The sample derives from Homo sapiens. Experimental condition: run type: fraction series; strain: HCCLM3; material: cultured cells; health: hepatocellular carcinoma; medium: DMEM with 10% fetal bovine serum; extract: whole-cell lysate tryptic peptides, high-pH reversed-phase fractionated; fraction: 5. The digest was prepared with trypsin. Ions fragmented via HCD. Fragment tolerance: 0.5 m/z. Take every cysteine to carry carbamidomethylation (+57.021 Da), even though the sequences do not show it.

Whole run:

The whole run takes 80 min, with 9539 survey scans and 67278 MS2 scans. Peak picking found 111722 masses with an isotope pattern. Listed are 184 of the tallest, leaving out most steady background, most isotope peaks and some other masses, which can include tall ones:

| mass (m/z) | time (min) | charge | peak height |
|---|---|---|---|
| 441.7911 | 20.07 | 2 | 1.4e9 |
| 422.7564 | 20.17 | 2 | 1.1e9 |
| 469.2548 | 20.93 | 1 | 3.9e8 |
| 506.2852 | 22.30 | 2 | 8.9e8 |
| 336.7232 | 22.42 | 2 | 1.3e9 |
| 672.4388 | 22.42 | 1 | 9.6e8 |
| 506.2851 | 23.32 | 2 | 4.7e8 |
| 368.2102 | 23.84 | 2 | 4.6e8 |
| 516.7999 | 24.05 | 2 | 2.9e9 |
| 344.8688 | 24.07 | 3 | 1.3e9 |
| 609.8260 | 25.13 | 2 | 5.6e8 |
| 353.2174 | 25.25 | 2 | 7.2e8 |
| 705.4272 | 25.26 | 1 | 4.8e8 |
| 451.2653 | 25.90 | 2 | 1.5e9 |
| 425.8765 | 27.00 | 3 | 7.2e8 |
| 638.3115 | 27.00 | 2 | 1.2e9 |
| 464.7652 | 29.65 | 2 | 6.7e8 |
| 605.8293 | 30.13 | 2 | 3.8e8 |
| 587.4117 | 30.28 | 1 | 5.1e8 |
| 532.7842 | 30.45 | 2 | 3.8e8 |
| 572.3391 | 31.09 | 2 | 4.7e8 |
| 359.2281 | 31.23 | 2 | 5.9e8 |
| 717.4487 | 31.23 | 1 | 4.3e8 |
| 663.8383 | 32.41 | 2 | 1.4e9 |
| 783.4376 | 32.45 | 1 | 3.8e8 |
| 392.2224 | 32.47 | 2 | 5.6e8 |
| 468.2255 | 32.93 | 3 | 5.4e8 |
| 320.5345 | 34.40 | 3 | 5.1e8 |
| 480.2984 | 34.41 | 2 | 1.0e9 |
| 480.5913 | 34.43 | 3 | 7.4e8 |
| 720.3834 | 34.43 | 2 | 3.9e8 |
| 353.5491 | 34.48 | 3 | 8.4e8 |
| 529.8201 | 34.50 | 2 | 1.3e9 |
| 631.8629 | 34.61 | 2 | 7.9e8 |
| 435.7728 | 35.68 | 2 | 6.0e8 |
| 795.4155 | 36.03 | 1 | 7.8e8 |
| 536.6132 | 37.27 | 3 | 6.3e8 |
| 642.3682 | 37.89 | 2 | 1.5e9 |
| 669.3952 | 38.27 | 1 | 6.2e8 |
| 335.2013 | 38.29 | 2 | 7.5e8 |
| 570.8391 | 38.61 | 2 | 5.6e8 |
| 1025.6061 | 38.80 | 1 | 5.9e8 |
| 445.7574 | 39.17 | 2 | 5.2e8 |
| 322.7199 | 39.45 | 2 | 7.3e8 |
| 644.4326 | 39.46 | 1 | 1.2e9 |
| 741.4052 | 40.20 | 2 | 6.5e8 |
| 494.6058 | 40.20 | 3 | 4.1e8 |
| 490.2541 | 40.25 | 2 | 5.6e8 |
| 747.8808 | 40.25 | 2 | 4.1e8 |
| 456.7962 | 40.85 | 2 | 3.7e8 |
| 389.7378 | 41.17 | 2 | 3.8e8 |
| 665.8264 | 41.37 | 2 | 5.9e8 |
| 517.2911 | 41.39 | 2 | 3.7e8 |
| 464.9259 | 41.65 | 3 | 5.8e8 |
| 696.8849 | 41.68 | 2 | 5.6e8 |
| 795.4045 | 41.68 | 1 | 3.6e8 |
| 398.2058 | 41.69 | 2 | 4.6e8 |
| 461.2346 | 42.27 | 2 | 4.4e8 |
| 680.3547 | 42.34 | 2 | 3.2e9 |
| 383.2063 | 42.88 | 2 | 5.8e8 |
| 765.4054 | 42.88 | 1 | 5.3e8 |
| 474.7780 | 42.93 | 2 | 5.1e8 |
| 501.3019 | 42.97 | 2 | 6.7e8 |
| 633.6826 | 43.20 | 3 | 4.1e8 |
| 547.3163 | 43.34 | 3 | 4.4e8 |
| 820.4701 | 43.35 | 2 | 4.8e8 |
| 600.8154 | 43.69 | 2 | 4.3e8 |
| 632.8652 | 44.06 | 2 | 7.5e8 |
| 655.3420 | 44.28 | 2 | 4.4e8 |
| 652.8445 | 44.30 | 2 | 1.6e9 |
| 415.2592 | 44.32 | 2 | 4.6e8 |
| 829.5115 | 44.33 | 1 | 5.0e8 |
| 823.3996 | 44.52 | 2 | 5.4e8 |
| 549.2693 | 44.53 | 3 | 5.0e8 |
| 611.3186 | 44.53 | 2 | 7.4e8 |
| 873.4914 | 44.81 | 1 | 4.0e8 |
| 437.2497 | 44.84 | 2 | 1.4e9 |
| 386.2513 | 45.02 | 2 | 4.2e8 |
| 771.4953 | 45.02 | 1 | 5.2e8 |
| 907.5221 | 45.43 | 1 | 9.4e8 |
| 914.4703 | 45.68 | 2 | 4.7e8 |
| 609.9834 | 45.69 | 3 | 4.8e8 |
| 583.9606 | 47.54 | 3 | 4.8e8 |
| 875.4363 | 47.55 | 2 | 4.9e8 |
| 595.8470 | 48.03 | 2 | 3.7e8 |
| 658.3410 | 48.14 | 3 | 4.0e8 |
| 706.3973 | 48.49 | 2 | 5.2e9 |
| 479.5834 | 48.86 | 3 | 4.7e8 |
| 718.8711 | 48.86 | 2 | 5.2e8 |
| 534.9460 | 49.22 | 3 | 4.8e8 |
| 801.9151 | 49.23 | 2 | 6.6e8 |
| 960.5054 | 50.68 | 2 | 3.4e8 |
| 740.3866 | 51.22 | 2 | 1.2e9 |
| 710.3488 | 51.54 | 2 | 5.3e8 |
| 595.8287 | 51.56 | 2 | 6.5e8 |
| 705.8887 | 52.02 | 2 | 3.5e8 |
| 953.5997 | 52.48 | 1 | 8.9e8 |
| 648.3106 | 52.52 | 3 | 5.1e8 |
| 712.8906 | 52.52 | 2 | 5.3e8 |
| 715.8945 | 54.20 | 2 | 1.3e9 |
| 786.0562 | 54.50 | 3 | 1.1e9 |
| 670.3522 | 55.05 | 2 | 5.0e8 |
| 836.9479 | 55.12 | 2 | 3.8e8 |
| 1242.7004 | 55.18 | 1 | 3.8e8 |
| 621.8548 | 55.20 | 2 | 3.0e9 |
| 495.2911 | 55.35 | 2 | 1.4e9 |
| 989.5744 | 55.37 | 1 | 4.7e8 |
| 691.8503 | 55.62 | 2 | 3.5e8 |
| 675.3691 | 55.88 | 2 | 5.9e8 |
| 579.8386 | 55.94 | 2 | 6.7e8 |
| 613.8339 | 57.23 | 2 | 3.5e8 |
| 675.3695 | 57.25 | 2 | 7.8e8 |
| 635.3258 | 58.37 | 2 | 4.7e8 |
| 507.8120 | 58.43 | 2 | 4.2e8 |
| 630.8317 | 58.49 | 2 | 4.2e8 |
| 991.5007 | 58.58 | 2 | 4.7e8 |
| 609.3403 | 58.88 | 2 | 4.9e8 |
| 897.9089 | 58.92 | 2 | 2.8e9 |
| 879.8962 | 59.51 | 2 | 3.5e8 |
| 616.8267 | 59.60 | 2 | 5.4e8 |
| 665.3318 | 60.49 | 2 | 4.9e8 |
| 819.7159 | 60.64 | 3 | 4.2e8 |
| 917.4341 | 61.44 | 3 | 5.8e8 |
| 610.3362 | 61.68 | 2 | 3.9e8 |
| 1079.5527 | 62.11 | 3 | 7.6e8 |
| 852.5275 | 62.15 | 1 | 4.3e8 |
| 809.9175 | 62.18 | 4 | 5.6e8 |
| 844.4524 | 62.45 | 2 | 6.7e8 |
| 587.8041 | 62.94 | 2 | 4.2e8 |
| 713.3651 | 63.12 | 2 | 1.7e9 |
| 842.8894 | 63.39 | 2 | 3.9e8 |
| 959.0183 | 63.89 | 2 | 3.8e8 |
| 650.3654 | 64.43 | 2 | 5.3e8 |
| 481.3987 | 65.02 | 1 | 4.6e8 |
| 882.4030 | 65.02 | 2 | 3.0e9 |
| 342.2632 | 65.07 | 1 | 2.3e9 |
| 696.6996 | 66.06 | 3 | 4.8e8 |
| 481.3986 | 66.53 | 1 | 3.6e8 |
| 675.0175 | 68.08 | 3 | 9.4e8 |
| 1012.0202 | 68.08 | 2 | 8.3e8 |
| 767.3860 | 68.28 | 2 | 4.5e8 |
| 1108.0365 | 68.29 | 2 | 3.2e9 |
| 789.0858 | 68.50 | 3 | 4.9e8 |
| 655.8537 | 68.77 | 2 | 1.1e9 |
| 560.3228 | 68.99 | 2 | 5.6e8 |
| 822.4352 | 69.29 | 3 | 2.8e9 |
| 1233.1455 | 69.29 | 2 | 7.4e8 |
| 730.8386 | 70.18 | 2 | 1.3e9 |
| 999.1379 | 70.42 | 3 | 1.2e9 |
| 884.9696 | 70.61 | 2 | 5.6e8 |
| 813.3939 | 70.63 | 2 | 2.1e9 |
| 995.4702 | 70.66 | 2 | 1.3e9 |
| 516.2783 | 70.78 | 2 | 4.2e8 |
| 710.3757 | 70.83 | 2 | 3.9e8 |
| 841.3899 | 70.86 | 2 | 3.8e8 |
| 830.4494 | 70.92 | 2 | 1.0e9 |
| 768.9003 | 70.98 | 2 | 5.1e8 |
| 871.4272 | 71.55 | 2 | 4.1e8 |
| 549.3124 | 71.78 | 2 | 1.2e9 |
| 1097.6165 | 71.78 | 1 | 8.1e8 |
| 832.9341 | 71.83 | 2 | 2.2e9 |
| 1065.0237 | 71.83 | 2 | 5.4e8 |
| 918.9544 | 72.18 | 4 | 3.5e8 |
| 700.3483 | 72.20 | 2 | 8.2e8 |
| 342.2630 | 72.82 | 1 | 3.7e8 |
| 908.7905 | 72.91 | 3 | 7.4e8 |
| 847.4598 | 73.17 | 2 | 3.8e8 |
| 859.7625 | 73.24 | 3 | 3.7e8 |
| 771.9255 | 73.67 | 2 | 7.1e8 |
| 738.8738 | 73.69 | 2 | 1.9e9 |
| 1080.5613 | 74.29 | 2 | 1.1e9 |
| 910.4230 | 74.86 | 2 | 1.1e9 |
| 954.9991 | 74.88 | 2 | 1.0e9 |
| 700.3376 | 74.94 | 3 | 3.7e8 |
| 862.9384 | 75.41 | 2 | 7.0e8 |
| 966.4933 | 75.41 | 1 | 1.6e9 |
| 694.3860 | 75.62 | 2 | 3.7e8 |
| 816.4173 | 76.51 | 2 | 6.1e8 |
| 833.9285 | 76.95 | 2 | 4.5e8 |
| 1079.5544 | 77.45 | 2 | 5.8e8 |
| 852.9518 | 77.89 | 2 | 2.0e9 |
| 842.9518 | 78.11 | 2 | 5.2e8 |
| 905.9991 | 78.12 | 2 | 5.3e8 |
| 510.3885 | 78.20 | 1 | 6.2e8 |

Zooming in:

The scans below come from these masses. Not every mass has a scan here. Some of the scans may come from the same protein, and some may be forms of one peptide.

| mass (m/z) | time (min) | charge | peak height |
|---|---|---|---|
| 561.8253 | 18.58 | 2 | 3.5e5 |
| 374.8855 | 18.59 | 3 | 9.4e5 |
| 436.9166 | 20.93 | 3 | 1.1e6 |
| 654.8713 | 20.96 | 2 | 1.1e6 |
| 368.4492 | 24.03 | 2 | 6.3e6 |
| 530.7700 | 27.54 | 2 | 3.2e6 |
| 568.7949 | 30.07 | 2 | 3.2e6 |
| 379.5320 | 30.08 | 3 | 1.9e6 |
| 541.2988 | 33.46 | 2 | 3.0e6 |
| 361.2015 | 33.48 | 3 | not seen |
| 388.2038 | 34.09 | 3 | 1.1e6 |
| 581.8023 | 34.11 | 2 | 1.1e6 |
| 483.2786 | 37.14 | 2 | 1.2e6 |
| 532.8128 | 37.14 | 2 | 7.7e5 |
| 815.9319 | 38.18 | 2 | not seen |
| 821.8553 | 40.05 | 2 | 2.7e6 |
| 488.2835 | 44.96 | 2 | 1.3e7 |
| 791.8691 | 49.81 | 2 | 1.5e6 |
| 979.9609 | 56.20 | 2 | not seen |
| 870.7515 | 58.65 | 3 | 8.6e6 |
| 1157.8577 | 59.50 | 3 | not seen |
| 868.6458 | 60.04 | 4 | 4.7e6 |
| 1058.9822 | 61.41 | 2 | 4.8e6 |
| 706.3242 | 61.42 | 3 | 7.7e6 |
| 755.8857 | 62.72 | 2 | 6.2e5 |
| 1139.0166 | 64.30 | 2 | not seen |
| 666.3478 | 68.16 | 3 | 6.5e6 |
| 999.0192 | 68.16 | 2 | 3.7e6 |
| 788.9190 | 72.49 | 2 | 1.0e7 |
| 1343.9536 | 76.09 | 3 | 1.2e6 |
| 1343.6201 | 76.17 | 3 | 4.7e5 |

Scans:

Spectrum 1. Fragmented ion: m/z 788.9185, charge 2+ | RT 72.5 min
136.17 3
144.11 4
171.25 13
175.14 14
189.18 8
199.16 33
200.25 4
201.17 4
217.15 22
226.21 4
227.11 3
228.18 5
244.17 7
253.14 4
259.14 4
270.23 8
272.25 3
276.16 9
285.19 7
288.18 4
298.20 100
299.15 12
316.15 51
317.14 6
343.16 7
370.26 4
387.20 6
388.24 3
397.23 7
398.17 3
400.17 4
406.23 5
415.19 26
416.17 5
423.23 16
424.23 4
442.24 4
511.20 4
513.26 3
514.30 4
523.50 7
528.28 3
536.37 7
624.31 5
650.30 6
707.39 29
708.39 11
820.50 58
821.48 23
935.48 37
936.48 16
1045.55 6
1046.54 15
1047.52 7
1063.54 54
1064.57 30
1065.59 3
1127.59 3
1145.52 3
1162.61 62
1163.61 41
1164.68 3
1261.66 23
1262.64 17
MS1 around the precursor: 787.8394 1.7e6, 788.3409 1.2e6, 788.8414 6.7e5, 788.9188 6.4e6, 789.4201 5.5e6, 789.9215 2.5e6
What each peak is: 175.14 is y1 +R, 276.16 is y2 +T, 423.23 is y3 +F, 536.37 is y4 +I, 650.30 is y5 +N, 707.39 is y6 +G, 820.50 is y7 +L, 935.48 is y8 +D, 1063.54 is y9 +Q, 1162.61 is y10 +V, 1261.66 is y11 +V, 217.15 is b2 +DT, 316.15 is b3 +V, 415.19 is b4 +V, 514.30 is b5 +V, 259.14 is y2-NH3, 406.23 is y3-NH3, 1045.55 is y9-H2O, 1046.54 is y9-NH3, 1145.52 is y10-NH3, 199.16 is b2-H2O, 298.20 is b3-H2O, 397.23 is b4-H2O, 624.31 is b6-H2O, 189.18 is a2, 288.18 is a3, 387.20 is a4, 416.17 is b4 isotope, 424.23 is y3 isotope, 708.39 is y6 isotope, 821.48 is y7 isotope, 936.48 is y8 isotope, 1047.52 is y9-NH3 isotope, 1064.57 is y9 isotope, 1163.61 is y10 isotope, 1262.64 is y11 isotope
Hits:
  DTVVVQDLGNIFTR (confidence 0.99)

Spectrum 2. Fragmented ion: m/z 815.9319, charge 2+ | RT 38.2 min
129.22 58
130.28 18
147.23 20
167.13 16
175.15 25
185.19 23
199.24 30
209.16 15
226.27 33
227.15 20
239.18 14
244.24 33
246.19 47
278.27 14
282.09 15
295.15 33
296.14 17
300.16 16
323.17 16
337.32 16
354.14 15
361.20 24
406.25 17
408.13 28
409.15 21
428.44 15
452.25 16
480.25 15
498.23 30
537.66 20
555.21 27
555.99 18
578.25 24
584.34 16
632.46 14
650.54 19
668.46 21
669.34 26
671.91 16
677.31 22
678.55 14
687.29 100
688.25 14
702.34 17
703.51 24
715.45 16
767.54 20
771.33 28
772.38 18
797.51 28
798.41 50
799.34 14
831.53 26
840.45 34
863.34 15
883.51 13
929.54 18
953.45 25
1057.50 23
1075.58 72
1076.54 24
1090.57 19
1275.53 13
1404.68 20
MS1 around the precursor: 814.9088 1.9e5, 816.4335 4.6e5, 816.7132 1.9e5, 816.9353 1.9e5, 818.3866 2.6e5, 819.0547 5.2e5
What each peak is: 147.23 is y1 +K, 361.20 is y3 +TI, 498.23 is y4 +H, 555.21 is y5 +G, 668.46 is y6 +L, 831.53 is y7 +Y, 1075.58 is y9 +PF, 244.24 is b2 +KD, 428.44 is b4 +PS, 129.22 is y1-H2O, 480.25 is y4-H2O, 1057.50 is y9-H2O, 226.27 is b2-H2O, 323.17 is b3-H2O
Hits:
  KDPSQPFYLGHTIK (confidence 0.99)

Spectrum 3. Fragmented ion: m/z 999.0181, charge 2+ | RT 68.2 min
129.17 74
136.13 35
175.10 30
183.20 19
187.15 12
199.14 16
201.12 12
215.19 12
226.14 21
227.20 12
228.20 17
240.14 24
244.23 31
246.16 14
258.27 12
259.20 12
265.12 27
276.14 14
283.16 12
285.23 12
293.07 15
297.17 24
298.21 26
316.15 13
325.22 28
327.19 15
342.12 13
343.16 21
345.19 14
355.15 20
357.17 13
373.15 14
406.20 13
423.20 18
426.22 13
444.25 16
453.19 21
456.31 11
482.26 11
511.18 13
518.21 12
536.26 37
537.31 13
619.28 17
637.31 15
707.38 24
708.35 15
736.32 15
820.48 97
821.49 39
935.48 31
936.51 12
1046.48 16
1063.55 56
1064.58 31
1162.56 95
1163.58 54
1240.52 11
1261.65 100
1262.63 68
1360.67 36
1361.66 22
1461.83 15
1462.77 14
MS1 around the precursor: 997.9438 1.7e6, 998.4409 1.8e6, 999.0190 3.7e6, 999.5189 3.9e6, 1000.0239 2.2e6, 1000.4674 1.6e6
Against scan 1, the neutral mass is about 420.20 Da heavier. Recurring here: that scan's y2, y3, y6, y7, y8, y9, y10 and y11. Shifted by that mass: scan 1's b2 to 637.31 (b5 here), b3 to 736.32 (b6 here).
What each peak is: 175.10 is y1 +R, 276.14 is y2 +T, 423.20 is y3 +F, 707.38 is y6 +GNI, 820.48 is y7 +L, 935.48 is y8 +D, 1063.55 is y9 +Q, 1162.56 is y10 +V, 1261.65 is y11 +V, 1360.67 is y12 +V, 1461.83 is y13 +T, 293.07 is b2 +YE, 637.31 is b5 +KDT, 736.32 is b6 +V, 406.20 is y3-NH3, 1046.48 is y9-NH3, 518.21 is b4-H2O, 619.28 is b5-H2O, 265.12 is a2, 536.26 is y4 or b4, 821.49 is y7 isotope, 936.51 is y8 isotope, 1064.58 is y9 isotope, 1163.58 is y10 isotope, 1262.63 is y11 isotope, 1361.66 is y12 isotope, 1462.77 is y13 isotope
Hits:
  YEKDTVVVQDLGNIFTR (confidence 0.99)

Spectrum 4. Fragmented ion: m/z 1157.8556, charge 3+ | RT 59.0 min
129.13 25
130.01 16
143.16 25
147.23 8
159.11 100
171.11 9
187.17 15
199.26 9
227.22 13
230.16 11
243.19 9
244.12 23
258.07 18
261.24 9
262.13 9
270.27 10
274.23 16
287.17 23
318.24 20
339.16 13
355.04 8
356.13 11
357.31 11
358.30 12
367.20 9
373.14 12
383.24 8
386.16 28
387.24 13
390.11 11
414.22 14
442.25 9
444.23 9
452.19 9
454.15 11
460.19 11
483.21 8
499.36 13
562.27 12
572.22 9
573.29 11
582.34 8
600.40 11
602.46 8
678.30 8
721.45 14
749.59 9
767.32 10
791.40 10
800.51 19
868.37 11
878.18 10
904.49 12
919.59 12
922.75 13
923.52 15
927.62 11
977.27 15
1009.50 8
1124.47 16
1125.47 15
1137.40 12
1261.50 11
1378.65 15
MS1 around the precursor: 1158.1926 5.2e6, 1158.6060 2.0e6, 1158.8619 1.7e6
What each peak is: 147.23 is y1 +K, 261.24 is y2 +N, 318.24 is y3 +G, 562.27 is y5 +EN(+0.98), 791.40 is y7 +ND, 1124.47 is y9 +FW, 1261.50 is y10 +H, 922.75 is y15++, 171.11 is b2 +AV, 414.22 is b4 +WG, 129.13 is y1-H2O, 243.19 is y2-H2O, 244.12 is y2-NH3, 143.16 is a2, 339.16 is b3-H2O or y6++, 977.27 is y8 or y25+++, 159.11 is imm W
Hits:
  AVWGESGELVCTKPIPCQPTHFWNDEN(+0.98)GNK (confidence 0.85)

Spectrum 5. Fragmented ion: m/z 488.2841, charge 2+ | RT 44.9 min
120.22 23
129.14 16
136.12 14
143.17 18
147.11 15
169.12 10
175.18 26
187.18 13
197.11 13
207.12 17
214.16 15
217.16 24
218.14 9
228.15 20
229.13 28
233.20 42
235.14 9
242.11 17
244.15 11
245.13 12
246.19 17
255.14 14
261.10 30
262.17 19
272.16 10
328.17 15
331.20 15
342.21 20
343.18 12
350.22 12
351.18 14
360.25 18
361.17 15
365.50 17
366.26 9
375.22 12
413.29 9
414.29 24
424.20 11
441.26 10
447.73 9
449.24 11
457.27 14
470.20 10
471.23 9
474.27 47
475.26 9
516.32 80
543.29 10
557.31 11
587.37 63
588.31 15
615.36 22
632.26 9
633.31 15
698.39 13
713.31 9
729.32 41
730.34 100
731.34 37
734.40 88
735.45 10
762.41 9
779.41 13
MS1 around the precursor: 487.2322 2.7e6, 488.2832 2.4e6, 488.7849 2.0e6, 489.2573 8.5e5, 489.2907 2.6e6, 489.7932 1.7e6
What each peak is: 147.11 is y1 +K, 246.19 is y2 +V, 360.25 is y3 +N, 474.27 is y4 +N, 587.37 is y5 +L, 734.40 is y6 +F, 242.11 is b3 +AGI, 730.34 is b7, 228.15 is y2-H2O, 229.13 is y2-NH3, 342.21 is y3-H2O, 457.27 is y4-NH3, 214.16 is a3, 129.14 is b2 or y1-H2O, 120.22 is imm F, 475.26 is y4 isotope, 588.31 is y5 isotope, 731.34 is b7 isotope, 735.45 is y6 isotope
Hits:
  AGIFLNNVK (confidence 0.99)

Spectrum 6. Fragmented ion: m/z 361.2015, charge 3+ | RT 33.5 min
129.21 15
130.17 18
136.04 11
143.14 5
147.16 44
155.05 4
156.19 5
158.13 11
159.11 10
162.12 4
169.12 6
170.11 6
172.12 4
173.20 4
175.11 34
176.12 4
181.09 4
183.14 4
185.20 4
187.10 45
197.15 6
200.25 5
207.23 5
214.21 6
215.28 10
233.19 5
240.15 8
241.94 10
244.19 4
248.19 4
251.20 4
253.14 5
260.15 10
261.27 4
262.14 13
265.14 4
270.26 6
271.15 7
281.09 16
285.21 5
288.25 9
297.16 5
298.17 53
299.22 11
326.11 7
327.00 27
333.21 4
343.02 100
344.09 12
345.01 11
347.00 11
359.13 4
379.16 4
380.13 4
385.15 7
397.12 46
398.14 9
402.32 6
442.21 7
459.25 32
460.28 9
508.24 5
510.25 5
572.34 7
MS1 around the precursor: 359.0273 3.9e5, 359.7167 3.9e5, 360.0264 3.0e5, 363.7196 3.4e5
What each peak is: 175.11 is y1 +R, 288.25 is y2 +L, 402.32 is y3 +N, 459.25 is y4 +G, 572.34 is y5 +L, 343.02 is y6++ +I, 298.17 is b2 +CH, 397.12 is b3 +V, 510.25 is b4 +I, 158.13 is y1-NH3, 379.16 is b3-H2O, 398.14 is b3 isotope, 460.28 is y4 isotope
Hits:
  CHVILGNLR (confidence 0.99)

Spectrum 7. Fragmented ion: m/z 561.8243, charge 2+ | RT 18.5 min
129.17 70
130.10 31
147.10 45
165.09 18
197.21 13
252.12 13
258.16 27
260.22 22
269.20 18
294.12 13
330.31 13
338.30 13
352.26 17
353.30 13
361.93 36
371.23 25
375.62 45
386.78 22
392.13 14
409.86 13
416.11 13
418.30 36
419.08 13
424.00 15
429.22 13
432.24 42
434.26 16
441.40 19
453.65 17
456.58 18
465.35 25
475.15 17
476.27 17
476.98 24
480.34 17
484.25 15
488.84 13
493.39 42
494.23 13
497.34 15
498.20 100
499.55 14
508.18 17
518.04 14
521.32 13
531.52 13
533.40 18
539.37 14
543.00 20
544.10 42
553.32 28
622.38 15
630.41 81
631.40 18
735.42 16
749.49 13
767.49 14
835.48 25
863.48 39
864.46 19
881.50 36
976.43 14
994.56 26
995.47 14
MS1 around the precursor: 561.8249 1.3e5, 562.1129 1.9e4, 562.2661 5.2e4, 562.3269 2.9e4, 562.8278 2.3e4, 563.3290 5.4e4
What each peak is: 147.10 is y1 +K, 260.22 is y2 +I, 533.40 is y4 +CI, 630.41 is y5 +P, 767.49 is y6 +H, 881.50 is y7 +N, 441.40 is y7++, 994.56 is y8 +L, 498.20 is y8++, 493.39 is b4, 375.62 is b6++ +PC, 863.48 is b7 +I, 432.24 is b7++, 129.17 is y1-H2O, 338.30 is b3-H2O, 476.27 is b4-NH3, 465.35 is a4, 835.48 is a7, 494.23 is b4 isotope, 631.40 is y5 isotope, 995.47 is y8 isotope
Hits:
  KLNHPCIIK (confidence 0.99)

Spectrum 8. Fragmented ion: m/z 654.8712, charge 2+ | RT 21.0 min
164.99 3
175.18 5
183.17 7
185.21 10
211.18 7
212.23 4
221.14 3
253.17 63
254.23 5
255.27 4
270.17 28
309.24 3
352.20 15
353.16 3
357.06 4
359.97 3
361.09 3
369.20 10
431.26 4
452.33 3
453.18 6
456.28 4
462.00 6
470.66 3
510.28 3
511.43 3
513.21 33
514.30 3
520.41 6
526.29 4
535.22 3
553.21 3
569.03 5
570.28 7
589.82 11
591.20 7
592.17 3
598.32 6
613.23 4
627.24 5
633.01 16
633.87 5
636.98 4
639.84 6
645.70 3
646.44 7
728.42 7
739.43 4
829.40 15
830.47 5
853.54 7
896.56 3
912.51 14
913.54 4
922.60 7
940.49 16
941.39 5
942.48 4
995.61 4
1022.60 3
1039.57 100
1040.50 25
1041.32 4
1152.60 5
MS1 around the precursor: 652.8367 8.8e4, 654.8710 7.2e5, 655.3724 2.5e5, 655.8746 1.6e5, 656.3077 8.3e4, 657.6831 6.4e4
What each peak is: 175.18 is y1 +R, 369.20 is y3 +PP, 456.28 is y4 +S, 570.28 is y5 +N, 627.24 is y6 +G, 728.42 is y7 +T, 829.40 is y8 +T, 1039.57 is y10 +PI, 520.41 is y10++, 598.32 is y11++ +R, 270.17 is b2 +IR, 739.43 is b7, 853.54 is b8 +N, 940.49 is b9 +S, 352.20 is y3-NH3, 1022.60 is y10-NH3, 253.17 is b2-NH3, 452.33 is a4, 912.51 is a9, 589.82 is y11-H2O++ or y11-NH3++, 353.16 is y3-NH3 isotope, 830.47 is y8 isotope, 941.39 is b9 isotope, 1040.50 is y10 isotope
Hits:
  IRPITTGNSPPR (confidence 0.99)

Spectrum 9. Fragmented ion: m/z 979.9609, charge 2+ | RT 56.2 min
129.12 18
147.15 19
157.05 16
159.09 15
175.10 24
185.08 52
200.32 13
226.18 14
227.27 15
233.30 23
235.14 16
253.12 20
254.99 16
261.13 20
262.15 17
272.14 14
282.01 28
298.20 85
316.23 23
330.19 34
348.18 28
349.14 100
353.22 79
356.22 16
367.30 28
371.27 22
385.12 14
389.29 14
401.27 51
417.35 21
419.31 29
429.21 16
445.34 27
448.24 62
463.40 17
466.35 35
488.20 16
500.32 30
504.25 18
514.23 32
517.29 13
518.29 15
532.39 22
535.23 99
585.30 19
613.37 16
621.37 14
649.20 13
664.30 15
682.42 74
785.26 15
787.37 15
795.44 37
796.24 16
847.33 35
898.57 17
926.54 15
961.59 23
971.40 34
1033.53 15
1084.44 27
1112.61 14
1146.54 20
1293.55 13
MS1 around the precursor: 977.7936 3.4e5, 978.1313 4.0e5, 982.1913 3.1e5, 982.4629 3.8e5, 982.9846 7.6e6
What each peak is: 175.10 is y1 +R, 847.33 is y8, 1033.53 is y9 +W, 517.29 is y9++, 1146.54 is y10 +L, 1293.55 is y11 +F, 272.14 is b2 +RD, 401.27 is b3 +E, 926.54 is b8, 1112.61 is b9 +W, 157.05 is y1-H2O, 254.99 is b2-NH3, 649.20 is b6-NH3, 795.44 is b7-H2O, 129.12 is a1, 785.26 is a7, 971.40 is prec-H2O++, 159.09 is imm W
Hits:
  RDEAGHFLWPGFGENAR (confidence 0.90)

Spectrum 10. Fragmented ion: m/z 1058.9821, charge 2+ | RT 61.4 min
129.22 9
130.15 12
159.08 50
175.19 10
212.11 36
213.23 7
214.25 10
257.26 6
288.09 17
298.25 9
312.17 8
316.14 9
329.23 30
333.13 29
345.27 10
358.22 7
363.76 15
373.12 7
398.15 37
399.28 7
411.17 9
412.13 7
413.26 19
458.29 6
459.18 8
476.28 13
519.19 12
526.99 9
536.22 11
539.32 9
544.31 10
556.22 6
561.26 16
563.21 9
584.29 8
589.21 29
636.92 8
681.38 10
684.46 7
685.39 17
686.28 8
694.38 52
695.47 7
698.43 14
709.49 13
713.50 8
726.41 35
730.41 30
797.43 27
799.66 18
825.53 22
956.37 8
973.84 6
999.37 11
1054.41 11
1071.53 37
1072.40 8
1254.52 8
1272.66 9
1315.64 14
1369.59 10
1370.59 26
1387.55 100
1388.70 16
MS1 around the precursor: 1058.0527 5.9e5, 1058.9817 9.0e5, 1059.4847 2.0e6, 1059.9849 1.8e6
What each peak is: 333.13 is y2 +WK, 519.19 is y3 +W, 730.41 is y5 +PN, 214.25 is b2 +RG, 329.23 is b3 +D, 476.28 is b4 +F, 589.21 is b5 +I, 726.41 is b6 +H, 825.53 is b7 +V, 956.37 is b8 +M, 1071.53 is b9 +D, 1272.66 is b11 +NS, 636.92 is b11++, 1387.55 is b12 +D, 694.38 is b12++, 130.15 is y1-NH3, 316.14 is y2-NH3, 713.50 is y5-NH3, 312.17 is b3-NH3, 458.29 is b4-H2O, 459.18 is b4-NH3, 709.49 is b6-NH3, 1054.41 is b9-NH3, 1254.52 is b11-H2O, 1369.59 is b12-H2O, 1370.59 is b12-NH3, 561.26 is a5, 698.43 is a6, 797.43 is a7, 129.22 is a1 or y1-H2O, 159.08 is imm W, 1072.40 is b9 isotope, 1388.70 is b12 isotope
Hits:
  RGDFIHVMDNSDPNWWK (confidence 0.99)

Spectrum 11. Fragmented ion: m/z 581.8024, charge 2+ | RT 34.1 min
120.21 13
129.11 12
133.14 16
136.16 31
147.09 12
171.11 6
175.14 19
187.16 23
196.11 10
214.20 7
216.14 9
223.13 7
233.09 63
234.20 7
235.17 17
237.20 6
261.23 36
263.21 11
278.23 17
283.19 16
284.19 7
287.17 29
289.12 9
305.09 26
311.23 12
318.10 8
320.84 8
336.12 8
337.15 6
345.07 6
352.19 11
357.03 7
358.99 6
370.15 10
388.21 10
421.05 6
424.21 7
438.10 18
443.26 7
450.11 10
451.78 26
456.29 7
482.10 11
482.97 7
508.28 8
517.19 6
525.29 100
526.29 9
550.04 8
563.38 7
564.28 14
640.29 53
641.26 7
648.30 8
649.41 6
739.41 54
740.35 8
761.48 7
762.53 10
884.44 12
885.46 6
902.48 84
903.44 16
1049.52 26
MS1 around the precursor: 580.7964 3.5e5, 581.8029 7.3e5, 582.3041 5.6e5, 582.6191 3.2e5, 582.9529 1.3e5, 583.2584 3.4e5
What each peak is: 175.14 is y1 +R, 289.12 is y2 +N, 388.21 is y3 +V, 525.29 is y4 +H, 263.21 is y4++, 640.29 is y5 +D, 320.84 is y5++, 739.41 is y6 +V, 902.48 is y7 +Y, 451.78 is y7++, 1049.52 is y8 +F, 261.23 is b2 +IF, 424.21 is b3 +Y, 508.28 is y4-NH3, 884.44 is y7-H2O, 233.09 is a2, 370.15 is y3-H2O or y6++, 120.21 is imm F, 136.16 is imm Y, 526.29 is y4 isotope, 641.26 is y5 isotope, 740.35 is y6 isotope, 903.44 is y7 isotope
Hits:
  IFYVDHVNR (confidence 0.99)

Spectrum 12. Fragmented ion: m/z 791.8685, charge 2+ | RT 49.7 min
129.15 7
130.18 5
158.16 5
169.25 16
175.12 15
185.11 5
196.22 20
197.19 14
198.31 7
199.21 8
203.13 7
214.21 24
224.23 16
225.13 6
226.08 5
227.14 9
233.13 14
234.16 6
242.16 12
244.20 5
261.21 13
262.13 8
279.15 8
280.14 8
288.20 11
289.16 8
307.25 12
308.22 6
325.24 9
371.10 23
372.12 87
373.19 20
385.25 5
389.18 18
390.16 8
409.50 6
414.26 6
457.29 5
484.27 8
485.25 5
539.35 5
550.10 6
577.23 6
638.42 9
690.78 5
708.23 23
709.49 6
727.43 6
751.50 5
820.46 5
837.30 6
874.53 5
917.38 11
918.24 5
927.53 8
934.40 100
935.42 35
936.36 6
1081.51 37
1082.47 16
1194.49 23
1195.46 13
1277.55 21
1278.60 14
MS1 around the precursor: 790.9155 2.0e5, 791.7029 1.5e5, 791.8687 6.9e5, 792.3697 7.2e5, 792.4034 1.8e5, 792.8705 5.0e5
What each peak is: 175.12 is y1 +R, 289.16 is y2 +N, 550.10 is y4 +CT, 708.23 is y6 +GT, 837.30 is y7 +E, 934.40 is y8 +P, 1081.51 is y9 +F, 1194.49 is y10 +I, 242.16 is b2 +QI, 389.18 is b3 +M(+15.99), 158.16 is y1-NH3, 917.38 is y8-NH3, 224.23 is b2-H2O, 371.10 is b3-H2O, 372.12 is b3-NH3, 484.27 is b4-H2O, 1277.55 is b11-NH3, 214.21 is a2, 918.24 is y8-NH3 isotope, 935.42 is y8 isotope, 1082.47 is y9 isotope, 1195.46 is y10 isotope, 1278.60 is b11-NH3 isotope
Hits:
  QIM(+15.99)IFPEGTCTNR (confidence 0.99)

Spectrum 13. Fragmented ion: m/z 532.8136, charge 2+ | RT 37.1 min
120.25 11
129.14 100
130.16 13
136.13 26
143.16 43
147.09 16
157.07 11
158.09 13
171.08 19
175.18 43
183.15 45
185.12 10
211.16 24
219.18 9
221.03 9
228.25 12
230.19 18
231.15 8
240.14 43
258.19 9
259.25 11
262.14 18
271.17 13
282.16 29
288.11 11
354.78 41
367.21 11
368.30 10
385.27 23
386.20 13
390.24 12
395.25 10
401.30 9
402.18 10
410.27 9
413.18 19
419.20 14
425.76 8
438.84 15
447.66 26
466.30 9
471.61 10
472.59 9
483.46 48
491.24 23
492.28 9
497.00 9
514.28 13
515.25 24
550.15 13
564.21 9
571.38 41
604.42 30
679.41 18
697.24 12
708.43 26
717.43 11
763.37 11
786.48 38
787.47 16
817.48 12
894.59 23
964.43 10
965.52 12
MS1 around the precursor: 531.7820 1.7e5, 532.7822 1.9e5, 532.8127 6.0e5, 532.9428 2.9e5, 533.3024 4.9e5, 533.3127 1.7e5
What each peak is: 175.18 is y1 +R, 288.11 is y2 +I, 401.30 is y3 +I, 514.28 is y4 +L, 571.38 is y5 +G, 708.43 is y6 +H, 354.78 is y6++, 419.20 is y7++ +E, 894.59 is y8 +G, 965.52 is y9 +A, 483.46 is y9++, 171.08 is b2 +VA, 228.25 is b3 +G, 157.07 is y1-H2O, 158.09 is y1-NH3, 271.17 is y2-NH3, 143.16 is a2
Hits:
  VAGEHGLIIR (confidence 0.99)

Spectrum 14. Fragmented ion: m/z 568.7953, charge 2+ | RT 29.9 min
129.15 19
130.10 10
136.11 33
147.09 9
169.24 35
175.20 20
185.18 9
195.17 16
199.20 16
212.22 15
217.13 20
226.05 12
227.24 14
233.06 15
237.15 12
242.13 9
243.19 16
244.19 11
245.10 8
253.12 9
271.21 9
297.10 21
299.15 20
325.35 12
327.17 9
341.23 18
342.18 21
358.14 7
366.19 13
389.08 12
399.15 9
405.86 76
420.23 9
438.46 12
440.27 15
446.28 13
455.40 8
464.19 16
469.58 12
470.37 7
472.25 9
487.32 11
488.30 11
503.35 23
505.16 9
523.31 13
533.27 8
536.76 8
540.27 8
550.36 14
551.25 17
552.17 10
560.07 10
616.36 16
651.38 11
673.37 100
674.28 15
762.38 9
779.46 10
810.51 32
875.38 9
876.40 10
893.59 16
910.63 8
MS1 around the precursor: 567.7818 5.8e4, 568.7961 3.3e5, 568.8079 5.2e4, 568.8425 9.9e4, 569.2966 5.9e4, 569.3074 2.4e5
What each peak is: 175.20 is y1 +R, 503.35 is y5, 616.36 is y6 +I, 673.37 is y7 +G, 810.51 is y8 +H, 405.86 is y8++, 487.32 is y9++ +Y, 327.17 is b2 +YY, 464.19 is b3 +H, 271.21 is y2-NH3, 341.23 is y3-H2O, 446.28 is b3-H2O, 299.15 is a2, 560.07 is prec-H2O++, 674.28 is y7 isotope
Hits:
  YYHGISGALR (confidence 0.99)

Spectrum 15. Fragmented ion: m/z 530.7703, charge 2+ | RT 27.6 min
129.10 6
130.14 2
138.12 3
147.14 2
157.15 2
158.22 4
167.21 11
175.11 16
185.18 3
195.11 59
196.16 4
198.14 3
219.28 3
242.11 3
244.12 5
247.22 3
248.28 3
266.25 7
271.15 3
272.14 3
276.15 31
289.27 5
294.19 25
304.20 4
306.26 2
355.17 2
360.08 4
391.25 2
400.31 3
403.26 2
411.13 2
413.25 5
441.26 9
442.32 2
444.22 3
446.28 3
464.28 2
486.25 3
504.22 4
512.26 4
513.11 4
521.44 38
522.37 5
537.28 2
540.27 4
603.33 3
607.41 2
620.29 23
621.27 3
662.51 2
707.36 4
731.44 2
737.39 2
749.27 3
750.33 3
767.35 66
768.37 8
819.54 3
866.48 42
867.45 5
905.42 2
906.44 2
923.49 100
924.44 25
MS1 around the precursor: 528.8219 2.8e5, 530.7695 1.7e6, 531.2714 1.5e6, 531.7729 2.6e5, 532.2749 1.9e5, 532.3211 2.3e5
What each peak is: 175.11 is y1 +R, 306.26 is y2 +M, 464.28 is y4 +SA, 620.29 is y6 +VG, 767.35 is y7 +F, 866.48 is y8 +V, 923.49 is y9 +G, 195.11 is b2 +HG, 294.19 is b3 +V, 441.26 is b4 +F, 540.27 is b5 +V, 157.15 is y1-H2O, 446.28 is y4-H2O, 504.22 is y5-NH3, 603.33 is y6-NH3, 750.33 is y7-NH3, 905.42 is y9-H2O, 276.15 is b3-H2O, 737.39 is b8-H2O, 167.21 is a2, 266.25 is a3, 413.25 is a4, 442.32 is b4 isotope, 621.27 is y6 isotope, 768.37 is y7 isotope, 867.45 is y8 isotope, 924.44 is y9 isotope
Hits:
  HGVFVGSAMR (confidence 0.99)

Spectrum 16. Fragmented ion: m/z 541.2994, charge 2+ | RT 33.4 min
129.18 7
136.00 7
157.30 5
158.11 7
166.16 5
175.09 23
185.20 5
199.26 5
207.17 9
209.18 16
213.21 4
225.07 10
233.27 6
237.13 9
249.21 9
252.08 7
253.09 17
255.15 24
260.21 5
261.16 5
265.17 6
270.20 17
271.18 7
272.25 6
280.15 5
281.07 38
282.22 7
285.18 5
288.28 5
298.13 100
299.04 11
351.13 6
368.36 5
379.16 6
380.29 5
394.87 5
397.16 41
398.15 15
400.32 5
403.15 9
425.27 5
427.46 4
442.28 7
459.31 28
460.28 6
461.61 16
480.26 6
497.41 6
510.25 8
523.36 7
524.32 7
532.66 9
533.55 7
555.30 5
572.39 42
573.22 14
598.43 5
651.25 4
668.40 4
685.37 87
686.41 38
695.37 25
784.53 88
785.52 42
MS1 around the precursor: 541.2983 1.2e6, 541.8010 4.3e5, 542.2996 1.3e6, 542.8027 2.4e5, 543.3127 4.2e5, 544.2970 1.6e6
Same neutral mass as scan 6, in a different charge state and at about the same time. Shared peaks include scan 6's b2, b3, b4, y1, y2, y4 and y5.
What each peak is: 175.09 is y1 +R, 288.28 is y2 +L, 459.31 is y4 +GN, 572.39 is y5 +L, 685.37 is y6 +I, 784.53 is y7 +V, 461.61 is y8++ +H, 298.13 is b2 +CH, 397.16 is b3 +V, 510.25 is b4 +I, 158.11 is y1-NH3, 442.28 is y4-NH3, 555.30 is y5-NH3, 668.40 is y6-NH3, 280.15 is b2-H2O, 379.16 is b3-H2O, 270.20 is y2-H2O or a2, 532.66 is prec-H2O++, 398.15 is b3 isotope, 460.28 is y4 isotope, 573.22 is y5 isotope, 686.41 is y6 isotope, 785.52 is y7 isotope
Hits:
  CHVILGNLR (confidence 0.99)

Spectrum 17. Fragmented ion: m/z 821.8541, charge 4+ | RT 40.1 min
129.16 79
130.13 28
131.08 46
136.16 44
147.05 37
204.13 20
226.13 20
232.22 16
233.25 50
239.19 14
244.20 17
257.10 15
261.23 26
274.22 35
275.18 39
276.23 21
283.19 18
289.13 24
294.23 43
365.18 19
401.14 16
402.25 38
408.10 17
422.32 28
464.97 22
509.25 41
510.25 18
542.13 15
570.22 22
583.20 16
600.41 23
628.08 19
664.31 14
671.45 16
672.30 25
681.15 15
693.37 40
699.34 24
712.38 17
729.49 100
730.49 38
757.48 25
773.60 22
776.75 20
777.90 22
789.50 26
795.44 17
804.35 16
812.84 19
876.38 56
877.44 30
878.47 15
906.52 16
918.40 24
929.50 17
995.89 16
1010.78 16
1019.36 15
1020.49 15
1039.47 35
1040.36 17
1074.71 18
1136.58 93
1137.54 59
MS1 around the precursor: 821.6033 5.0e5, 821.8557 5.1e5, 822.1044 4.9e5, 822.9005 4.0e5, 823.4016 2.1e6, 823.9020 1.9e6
What each peak is: 147.05 is y1 +K, 583.20 is y5, 773.60 is y14++, 261.23 is b2 +FL, 812.84 is b15++, 918.40 is b17++ +NP, 129.16 is y1-H2O, 233.25 is a2
Hits:
  FLTDVTCASSAKDLDNPEDADSSTCDHPSK via the M+1 peak (confidence 0.85)
  MEDLTMQMFNMEDDMLKAVSEIMEM(+15.99)QK (confidence 0.05)

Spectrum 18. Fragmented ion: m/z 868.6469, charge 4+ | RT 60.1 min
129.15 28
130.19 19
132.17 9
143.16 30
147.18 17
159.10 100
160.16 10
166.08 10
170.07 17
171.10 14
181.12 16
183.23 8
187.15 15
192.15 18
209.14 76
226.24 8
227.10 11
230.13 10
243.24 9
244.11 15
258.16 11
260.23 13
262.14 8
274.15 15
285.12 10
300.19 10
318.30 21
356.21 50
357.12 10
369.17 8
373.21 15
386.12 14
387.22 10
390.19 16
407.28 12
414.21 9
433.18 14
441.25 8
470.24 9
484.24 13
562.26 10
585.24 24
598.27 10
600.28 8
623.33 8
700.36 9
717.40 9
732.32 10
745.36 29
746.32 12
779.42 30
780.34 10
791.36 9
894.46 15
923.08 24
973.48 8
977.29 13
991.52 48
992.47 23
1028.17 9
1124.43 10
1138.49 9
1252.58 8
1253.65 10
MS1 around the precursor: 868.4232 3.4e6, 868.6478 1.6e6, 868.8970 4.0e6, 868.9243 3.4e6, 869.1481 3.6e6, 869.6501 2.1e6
The same neutral mass as scan 4, in a different charge state. Shared peaks include that scan's b4, y1, y3, y5, y7, y9 and y15++.
What each peak is: 147.18 is y1 +K, 318.30 is y3 +GN, 433.18 is y4 +N(+0.98), 562.26 is y5 +E, 791.36 is y7 +ND, 1124.43 is y9 +FW, 923.08 is y15++, 1028.17 is y17++ +PI, 414.21 is b4, 129.15 is y1-H2O, 243.24 is y2-H2O, 244.11 is y2-NH3, 300.19 is y3-H2O, 143.16 is a2, 977.29 is y8 or y25+++, 159.10 is imm W
Hits:
  AVWGESGELVCTKPIPCQPTHFWNDEN(+0.98)GNK (confidence 0.80)
  AVWGESGELVCTKPIPCQPTHFWNDENGN(+0.98)K (confidence 0.05)

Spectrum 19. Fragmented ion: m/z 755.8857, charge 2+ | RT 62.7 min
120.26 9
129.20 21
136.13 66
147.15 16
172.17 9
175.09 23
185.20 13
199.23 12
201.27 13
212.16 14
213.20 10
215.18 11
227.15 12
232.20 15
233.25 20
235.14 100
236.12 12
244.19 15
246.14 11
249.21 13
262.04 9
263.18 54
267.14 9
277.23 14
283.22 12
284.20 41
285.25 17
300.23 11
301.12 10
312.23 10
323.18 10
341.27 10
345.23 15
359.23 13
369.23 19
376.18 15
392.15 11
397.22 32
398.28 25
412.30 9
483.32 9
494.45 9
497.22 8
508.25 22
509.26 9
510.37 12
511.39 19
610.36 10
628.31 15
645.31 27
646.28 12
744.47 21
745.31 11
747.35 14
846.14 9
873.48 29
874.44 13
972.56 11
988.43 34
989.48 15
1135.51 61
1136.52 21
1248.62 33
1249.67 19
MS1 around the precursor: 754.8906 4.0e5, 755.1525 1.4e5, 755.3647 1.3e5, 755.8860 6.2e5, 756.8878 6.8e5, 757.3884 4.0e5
What each peak is: 175.09 is y1 +R, 232.20 is y2 +G, 345.23 is y3 +L, 508.25 is y4 +Y, 645.31 is y5 +H, 744.47 is y6 +V, 873.48 is y7 +E, 988.43 is y8 +D, 1135.51 is y9 +F, 1248.62 is y10 +I, 263.18 is b2 +YV, 376.18 is b3 +I, 628.31 is y5-NH3, 235.14 is a2, 610.36 is a5, 509.26 is y4 isotope, 646.28 is y5 isotope, 745.31 is y6 isotope, 874.44 is y7 isotope, 989.48 is y8 isotope, 1136.52 is y9 isotope, 1249.67 is y10 isotope
Hits:
  YVIFDEVHYLGR (confidence 0.99)

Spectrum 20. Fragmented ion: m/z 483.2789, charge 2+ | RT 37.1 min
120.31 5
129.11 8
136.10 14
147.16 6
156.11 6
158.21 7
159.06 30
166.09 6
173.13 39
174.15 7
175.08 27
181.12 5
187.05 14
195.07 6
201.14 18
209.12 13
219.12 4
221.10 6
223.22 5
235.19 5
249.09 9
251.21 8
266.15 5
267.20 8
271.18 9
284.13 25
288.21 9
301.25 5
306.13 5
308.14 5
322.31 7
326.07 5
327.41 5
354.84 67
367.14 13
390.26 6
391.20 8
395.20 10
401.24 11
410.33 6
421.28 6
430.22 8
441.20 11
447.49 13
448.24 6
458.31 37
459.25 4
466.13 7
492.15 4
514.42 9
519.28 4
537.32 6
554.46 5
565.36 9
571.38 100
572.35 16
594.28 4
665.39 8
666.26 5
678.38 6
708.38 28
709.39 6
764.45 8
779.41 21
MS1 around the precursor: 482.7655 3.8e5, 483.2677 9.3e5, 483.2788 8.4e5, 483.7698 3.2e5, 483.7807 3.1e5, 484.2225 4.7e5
Relative to scan 13, this peptide measures about 99.07 Da lighter. The two peak together, so the shorter may have broken off the longer in the ion source. Recurring here: that scan's y1, y2, y3, y4, y5, y6 and y6++. Shifted by that mass: scan 13's b3 to 129.11 (b2 here).
What each peak is: 175.08 is y1 +R, 288.21 is y2 +I, 401.24 is y3 +I, 514.42 is y4 +L, 571.38 is y5 +G, 708.38 is y6 +H, 354.84 is y6++, 129.11 is b2 +AG, 395.20 is b4 +EH, 565.36 is b6 +GL, 678.38 is b7 +I, 271.18 is y2-NH3, 554.46 is y5-NH3, 367.14 is a4, 537.32 is a6, 572.35 is y5 isotope, 709.39 is y6 isotope
Hits:
  AGEHGLIIR (confidence 0.99)

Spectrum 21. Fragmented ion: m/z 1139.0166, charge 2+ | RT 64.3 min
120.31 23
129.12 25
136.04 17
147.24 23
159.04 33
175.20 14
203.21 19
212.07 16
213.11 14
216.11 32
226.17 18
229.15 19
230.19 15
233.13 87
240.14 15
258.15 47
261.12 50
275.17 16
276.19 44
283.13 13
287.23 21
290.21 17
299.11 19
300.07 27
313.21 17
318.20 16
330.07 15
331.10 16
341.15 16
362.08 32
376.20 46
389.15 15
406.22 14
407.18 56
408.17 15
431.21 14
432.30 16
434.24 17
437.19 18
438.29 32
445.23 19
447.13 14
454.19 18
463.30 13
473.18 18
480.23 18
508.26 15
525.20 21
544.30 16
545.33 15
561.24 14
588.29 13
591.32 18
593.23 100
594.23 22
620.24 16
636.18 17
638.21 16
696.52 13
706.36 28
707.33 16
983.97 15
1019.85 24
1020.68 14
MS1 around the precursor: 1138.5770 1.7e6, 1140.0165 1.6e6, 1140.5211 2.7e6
What each peak is: 147.24 is y1 +K, 276.19 is y2 +E, 407.18 is y3 +M, 593.23 is y4 +W, 706.36 is y5 +I, 261.12 is b2 +FL, 376.20 is b3 +D, 463.30 is b4 +S, 591.32 is b5 +Q, 129.12 is y1-H2O, 258.15 is y2-H2O, 389.15 is y3-H2O, 445.23 is b4-H2O, 233.13 is a2, 136.04 is imm Y, 159.04 is imm W, 408.17 is y3 isotope, 594.23 is y4 isotope, 707.33 is y5 isotope
Hits:
  FLDSQTGVAQSNCYIWMEK (confidence 0.99)

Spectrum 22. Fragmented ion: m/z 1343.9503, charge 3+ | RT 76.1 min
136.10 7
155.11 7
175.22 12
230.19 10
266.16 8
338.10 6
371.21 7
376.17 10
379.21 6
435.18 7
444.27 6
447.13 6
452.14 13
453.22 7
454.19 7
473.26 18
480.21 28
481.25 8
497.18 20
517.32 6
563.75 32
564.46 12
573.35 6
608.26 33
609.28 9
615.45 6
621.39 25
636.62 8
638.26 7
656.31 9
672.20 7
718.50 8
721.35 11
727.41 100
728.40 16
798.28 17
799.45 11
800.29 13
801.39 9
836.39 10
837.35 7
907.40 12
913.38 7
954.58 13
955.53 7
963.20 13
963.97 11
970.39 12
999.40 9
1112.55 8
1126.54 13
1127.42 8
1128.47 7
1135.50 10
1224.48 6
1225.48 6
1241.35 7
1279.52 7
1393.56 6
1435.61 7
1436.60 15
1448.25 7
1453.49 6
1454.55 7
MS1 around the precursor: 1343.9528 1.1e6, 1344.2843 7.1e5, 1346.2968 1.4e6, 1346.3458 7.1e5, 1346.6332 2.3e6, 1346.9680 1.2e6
What each peak is: 175.22 is y1 +R, 338.10 is y2 +Y, 638.26 is y4 +HY, 798.28 is y5 +C, 913.38 is y6 +D, 1126.54 is y8 +GR, 563.75 is y8++, 1241.35 is y9 +D, 621.39 is y9++, 1453.49 is y11 +PD, 727.41 is y11++, 999.40 is y16++, 230.19 is b2 +DN, 480.21 is b4 +LH, 608.26 is b5 +Q, 721.35 is b6 +I, 836.39 is b7 +D, 907.40 is b8 +A, 454.19 is b8++, 1135.50 is b10 +VE, 1224.48 is y9-NH3, 1435.61 is y11-H2O, 1436.60 is y11-NH3, 452.14 is a4, 136.10 is imm Y, 481.25 is b4 isotope, 609.28 is b5 isotope, 799.45 is y5 isotope, 837.35 is b7 isotope, 1127.42 is y8 isotope
Hits:
  DNLHQIDAVEGPAAFLDILAPPYDPDDGRDCHYYR via the M+1 peak (confidence 0.70)

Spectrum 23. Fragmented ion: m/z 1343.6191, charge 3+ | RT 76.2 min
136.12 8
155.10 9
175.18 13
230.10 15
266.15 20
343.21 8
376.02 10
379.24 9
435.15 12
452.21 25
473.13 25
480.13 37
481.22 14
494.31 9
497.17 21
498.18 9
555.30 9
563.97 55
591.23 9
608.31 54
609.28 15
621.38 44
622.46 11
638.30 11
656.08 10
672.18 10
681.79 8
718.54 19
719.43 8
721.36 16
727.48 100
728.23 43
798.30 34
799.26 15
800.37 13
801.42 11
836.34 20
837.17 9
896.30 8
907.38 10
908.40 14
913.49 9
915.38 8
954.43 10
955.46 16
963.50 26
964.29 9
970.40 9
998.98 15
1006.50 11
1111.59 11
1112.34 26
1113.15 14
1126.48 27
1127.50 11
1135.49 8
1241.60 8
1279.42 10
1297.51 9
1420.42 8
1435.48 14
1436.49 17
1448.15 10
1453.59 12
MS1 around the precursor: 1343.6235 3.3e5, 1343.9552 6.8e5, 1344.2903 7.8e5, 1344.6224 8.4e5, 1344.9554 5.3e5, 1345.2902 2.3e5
What each peak is: 175.18 is y1 +R, 638.30 is y4 +HYY, 798.30 is y5 +C, 913.49 is y6 +D, 1126.48 is y8 +GR, 563.97 is y8++, 1241.60 is y9 +D, 621.38 is y9++, 1453.59 is y11 +PD, 727.48 is y11++, 963.50 is y15++, 998.98 is y16++ +A, 1112.34 is y18++ +IL, 1448.15 is y25++, 230.10 is b2 +DN, 343.21 is b3 +L, 480.13 is b4 +H, 608.31 is b5 +Q, 721.36 is b6 +I, 836.34 is b7 +D, 907.38 is b8 +A, 1006.50 is b9 +V, 1135.49 is b10 +E, 896.30 is y6-NH3, 591.23 is b5-NH3, 452.21 is a4, 136.12 is imm Y, 481.22 is b4 isotope, 609.28 is b5 isotope, 799.26 is y5 isotope, 837.17 is b7 isotope, 1127.50 is y8 isotope
Hits:
  DNLHQIDAVEGPAAFLDILAPPYDPDDGRDCHYYR (confidence 0.99)

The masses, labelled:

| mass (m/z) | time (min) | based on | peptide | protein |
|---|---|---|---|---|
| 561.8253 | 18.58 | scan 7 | KLNHPCIIK | CHEK2 |
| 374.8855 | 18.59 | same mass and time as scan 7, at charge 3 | KLNHPCIIK | CHEK2 |
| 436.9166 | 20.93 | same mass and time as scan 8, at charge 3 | IRPITTGNSPPR | RPA1 |
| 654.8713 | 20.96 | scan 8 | IRPITTGNSPPR | RPA1 |
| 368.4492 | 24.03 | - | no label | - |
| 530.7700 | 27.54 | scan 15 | HGVFVGSAMR | PCK2 |
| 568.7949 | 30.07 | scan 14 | YYHGISGALR | HECW2 |
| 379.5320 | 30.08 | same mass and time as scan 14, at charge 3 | YYHGISGALR | HECW2 |
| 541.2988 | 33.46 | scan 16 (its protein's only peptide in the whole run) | CHVILGNLR | SRD5A3 (rests on one peptide) |
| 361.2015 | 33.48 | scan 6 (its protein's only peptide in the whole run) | CHVILGNLR | SRD5A3 (rests on one peptide) |
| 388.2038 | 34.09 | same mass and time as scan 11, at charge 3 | IFYVDHVNR | HECW2 |
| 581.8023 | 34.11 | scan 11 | IFYVDHVNR | HECW2 |
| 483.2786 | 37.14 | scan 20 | AGEHGLIIR | NRDC |
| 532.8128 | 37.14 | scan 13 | VAGEHGLIIR | NRDC |
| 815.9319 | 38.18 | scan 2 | KDPSQPFYLGHTIK | C1GALT1C1 |
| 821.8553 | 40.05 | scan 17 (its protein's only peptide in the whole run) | FLTDVTCASSAKDLDNPEDADSSTCDHPSK via the M+1 peak | FRMPD4 (rests on one peptide) |
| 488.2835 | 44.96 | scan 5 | AGIFLNNVK | TIGAR |
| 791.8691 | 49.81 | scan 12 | QIM(+15.99)IFPEGTCTNR | LPCAT1 |
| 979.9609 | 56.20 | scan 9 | RDEAGHFLWPGFGENAR | PCK2 |
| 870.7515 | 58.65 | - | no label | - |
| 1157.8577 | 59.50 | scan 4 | AVWGESGELVCTKPIPCQPTHFWNDEN(+0.98)GNK | AACS |
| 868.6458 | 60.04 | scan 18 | AVWGESGELVCTKPIPCQPTHFWNDEN(+0.98)GNK (site uncertain) | AACS |
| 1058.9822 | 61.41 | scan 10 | RGDFIHVMDNSDPNWWK | GRB2 |
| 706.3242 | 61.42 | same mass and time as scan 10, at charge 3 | RGDFIHVMDNSDPNWWK | GRB2 |
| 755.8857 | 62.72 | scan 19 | YVIFDEVHYLGR | DDX60L |
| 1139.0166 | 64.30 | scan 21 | FLDSQTGVAQSNCYIWMEK | DPF2 |
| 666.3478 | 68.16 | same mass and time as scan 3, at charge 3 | YEKDTVVVQDLGNIFTR | CTSA |
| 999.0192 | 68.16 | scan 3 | YEKDTVVVQDLGNIFTR | CTSA |
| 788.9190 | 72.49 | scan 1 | DTVVVQDLGNIFTR | CTSA |
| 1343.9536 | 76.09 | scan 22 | DNLHQIDAVEGPAAFLDILAPPYDPDDGRDCHYYR via the M+1 peak (uncertain) | ADO, if the peptide is right |
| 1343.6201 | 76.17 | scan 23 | DNLHQIDAVEGPAAFLDILAPPYDPDDGRDCHYYR | ADO |

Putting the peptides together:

- Scans 1 and 3: 2 peptides of Lysosomal protective protein (CTSA, P10619). These scans cover residues 291-307 of its 480 residues.
- Scans 9 and 15: 2 peptides of Phosphoenolpyruvate carboxykinase [GTP], mitochondrial (PCK2, Q16822). These scans cover residues 470-479 and 537-553 of its 640 residues.
- Scans 11 and 14: 2 peptides of E3 ubiquitin-protein ligase HECW2 (HECW2, Q9P2P5). These scans cover residues 142-151 and 823-831 of its 1572 residues.
- Scans 13 and 20: 2 peptides of Nardilysin (NRDC, O43847). These scans cover residues 753-762 of its 1151 residues.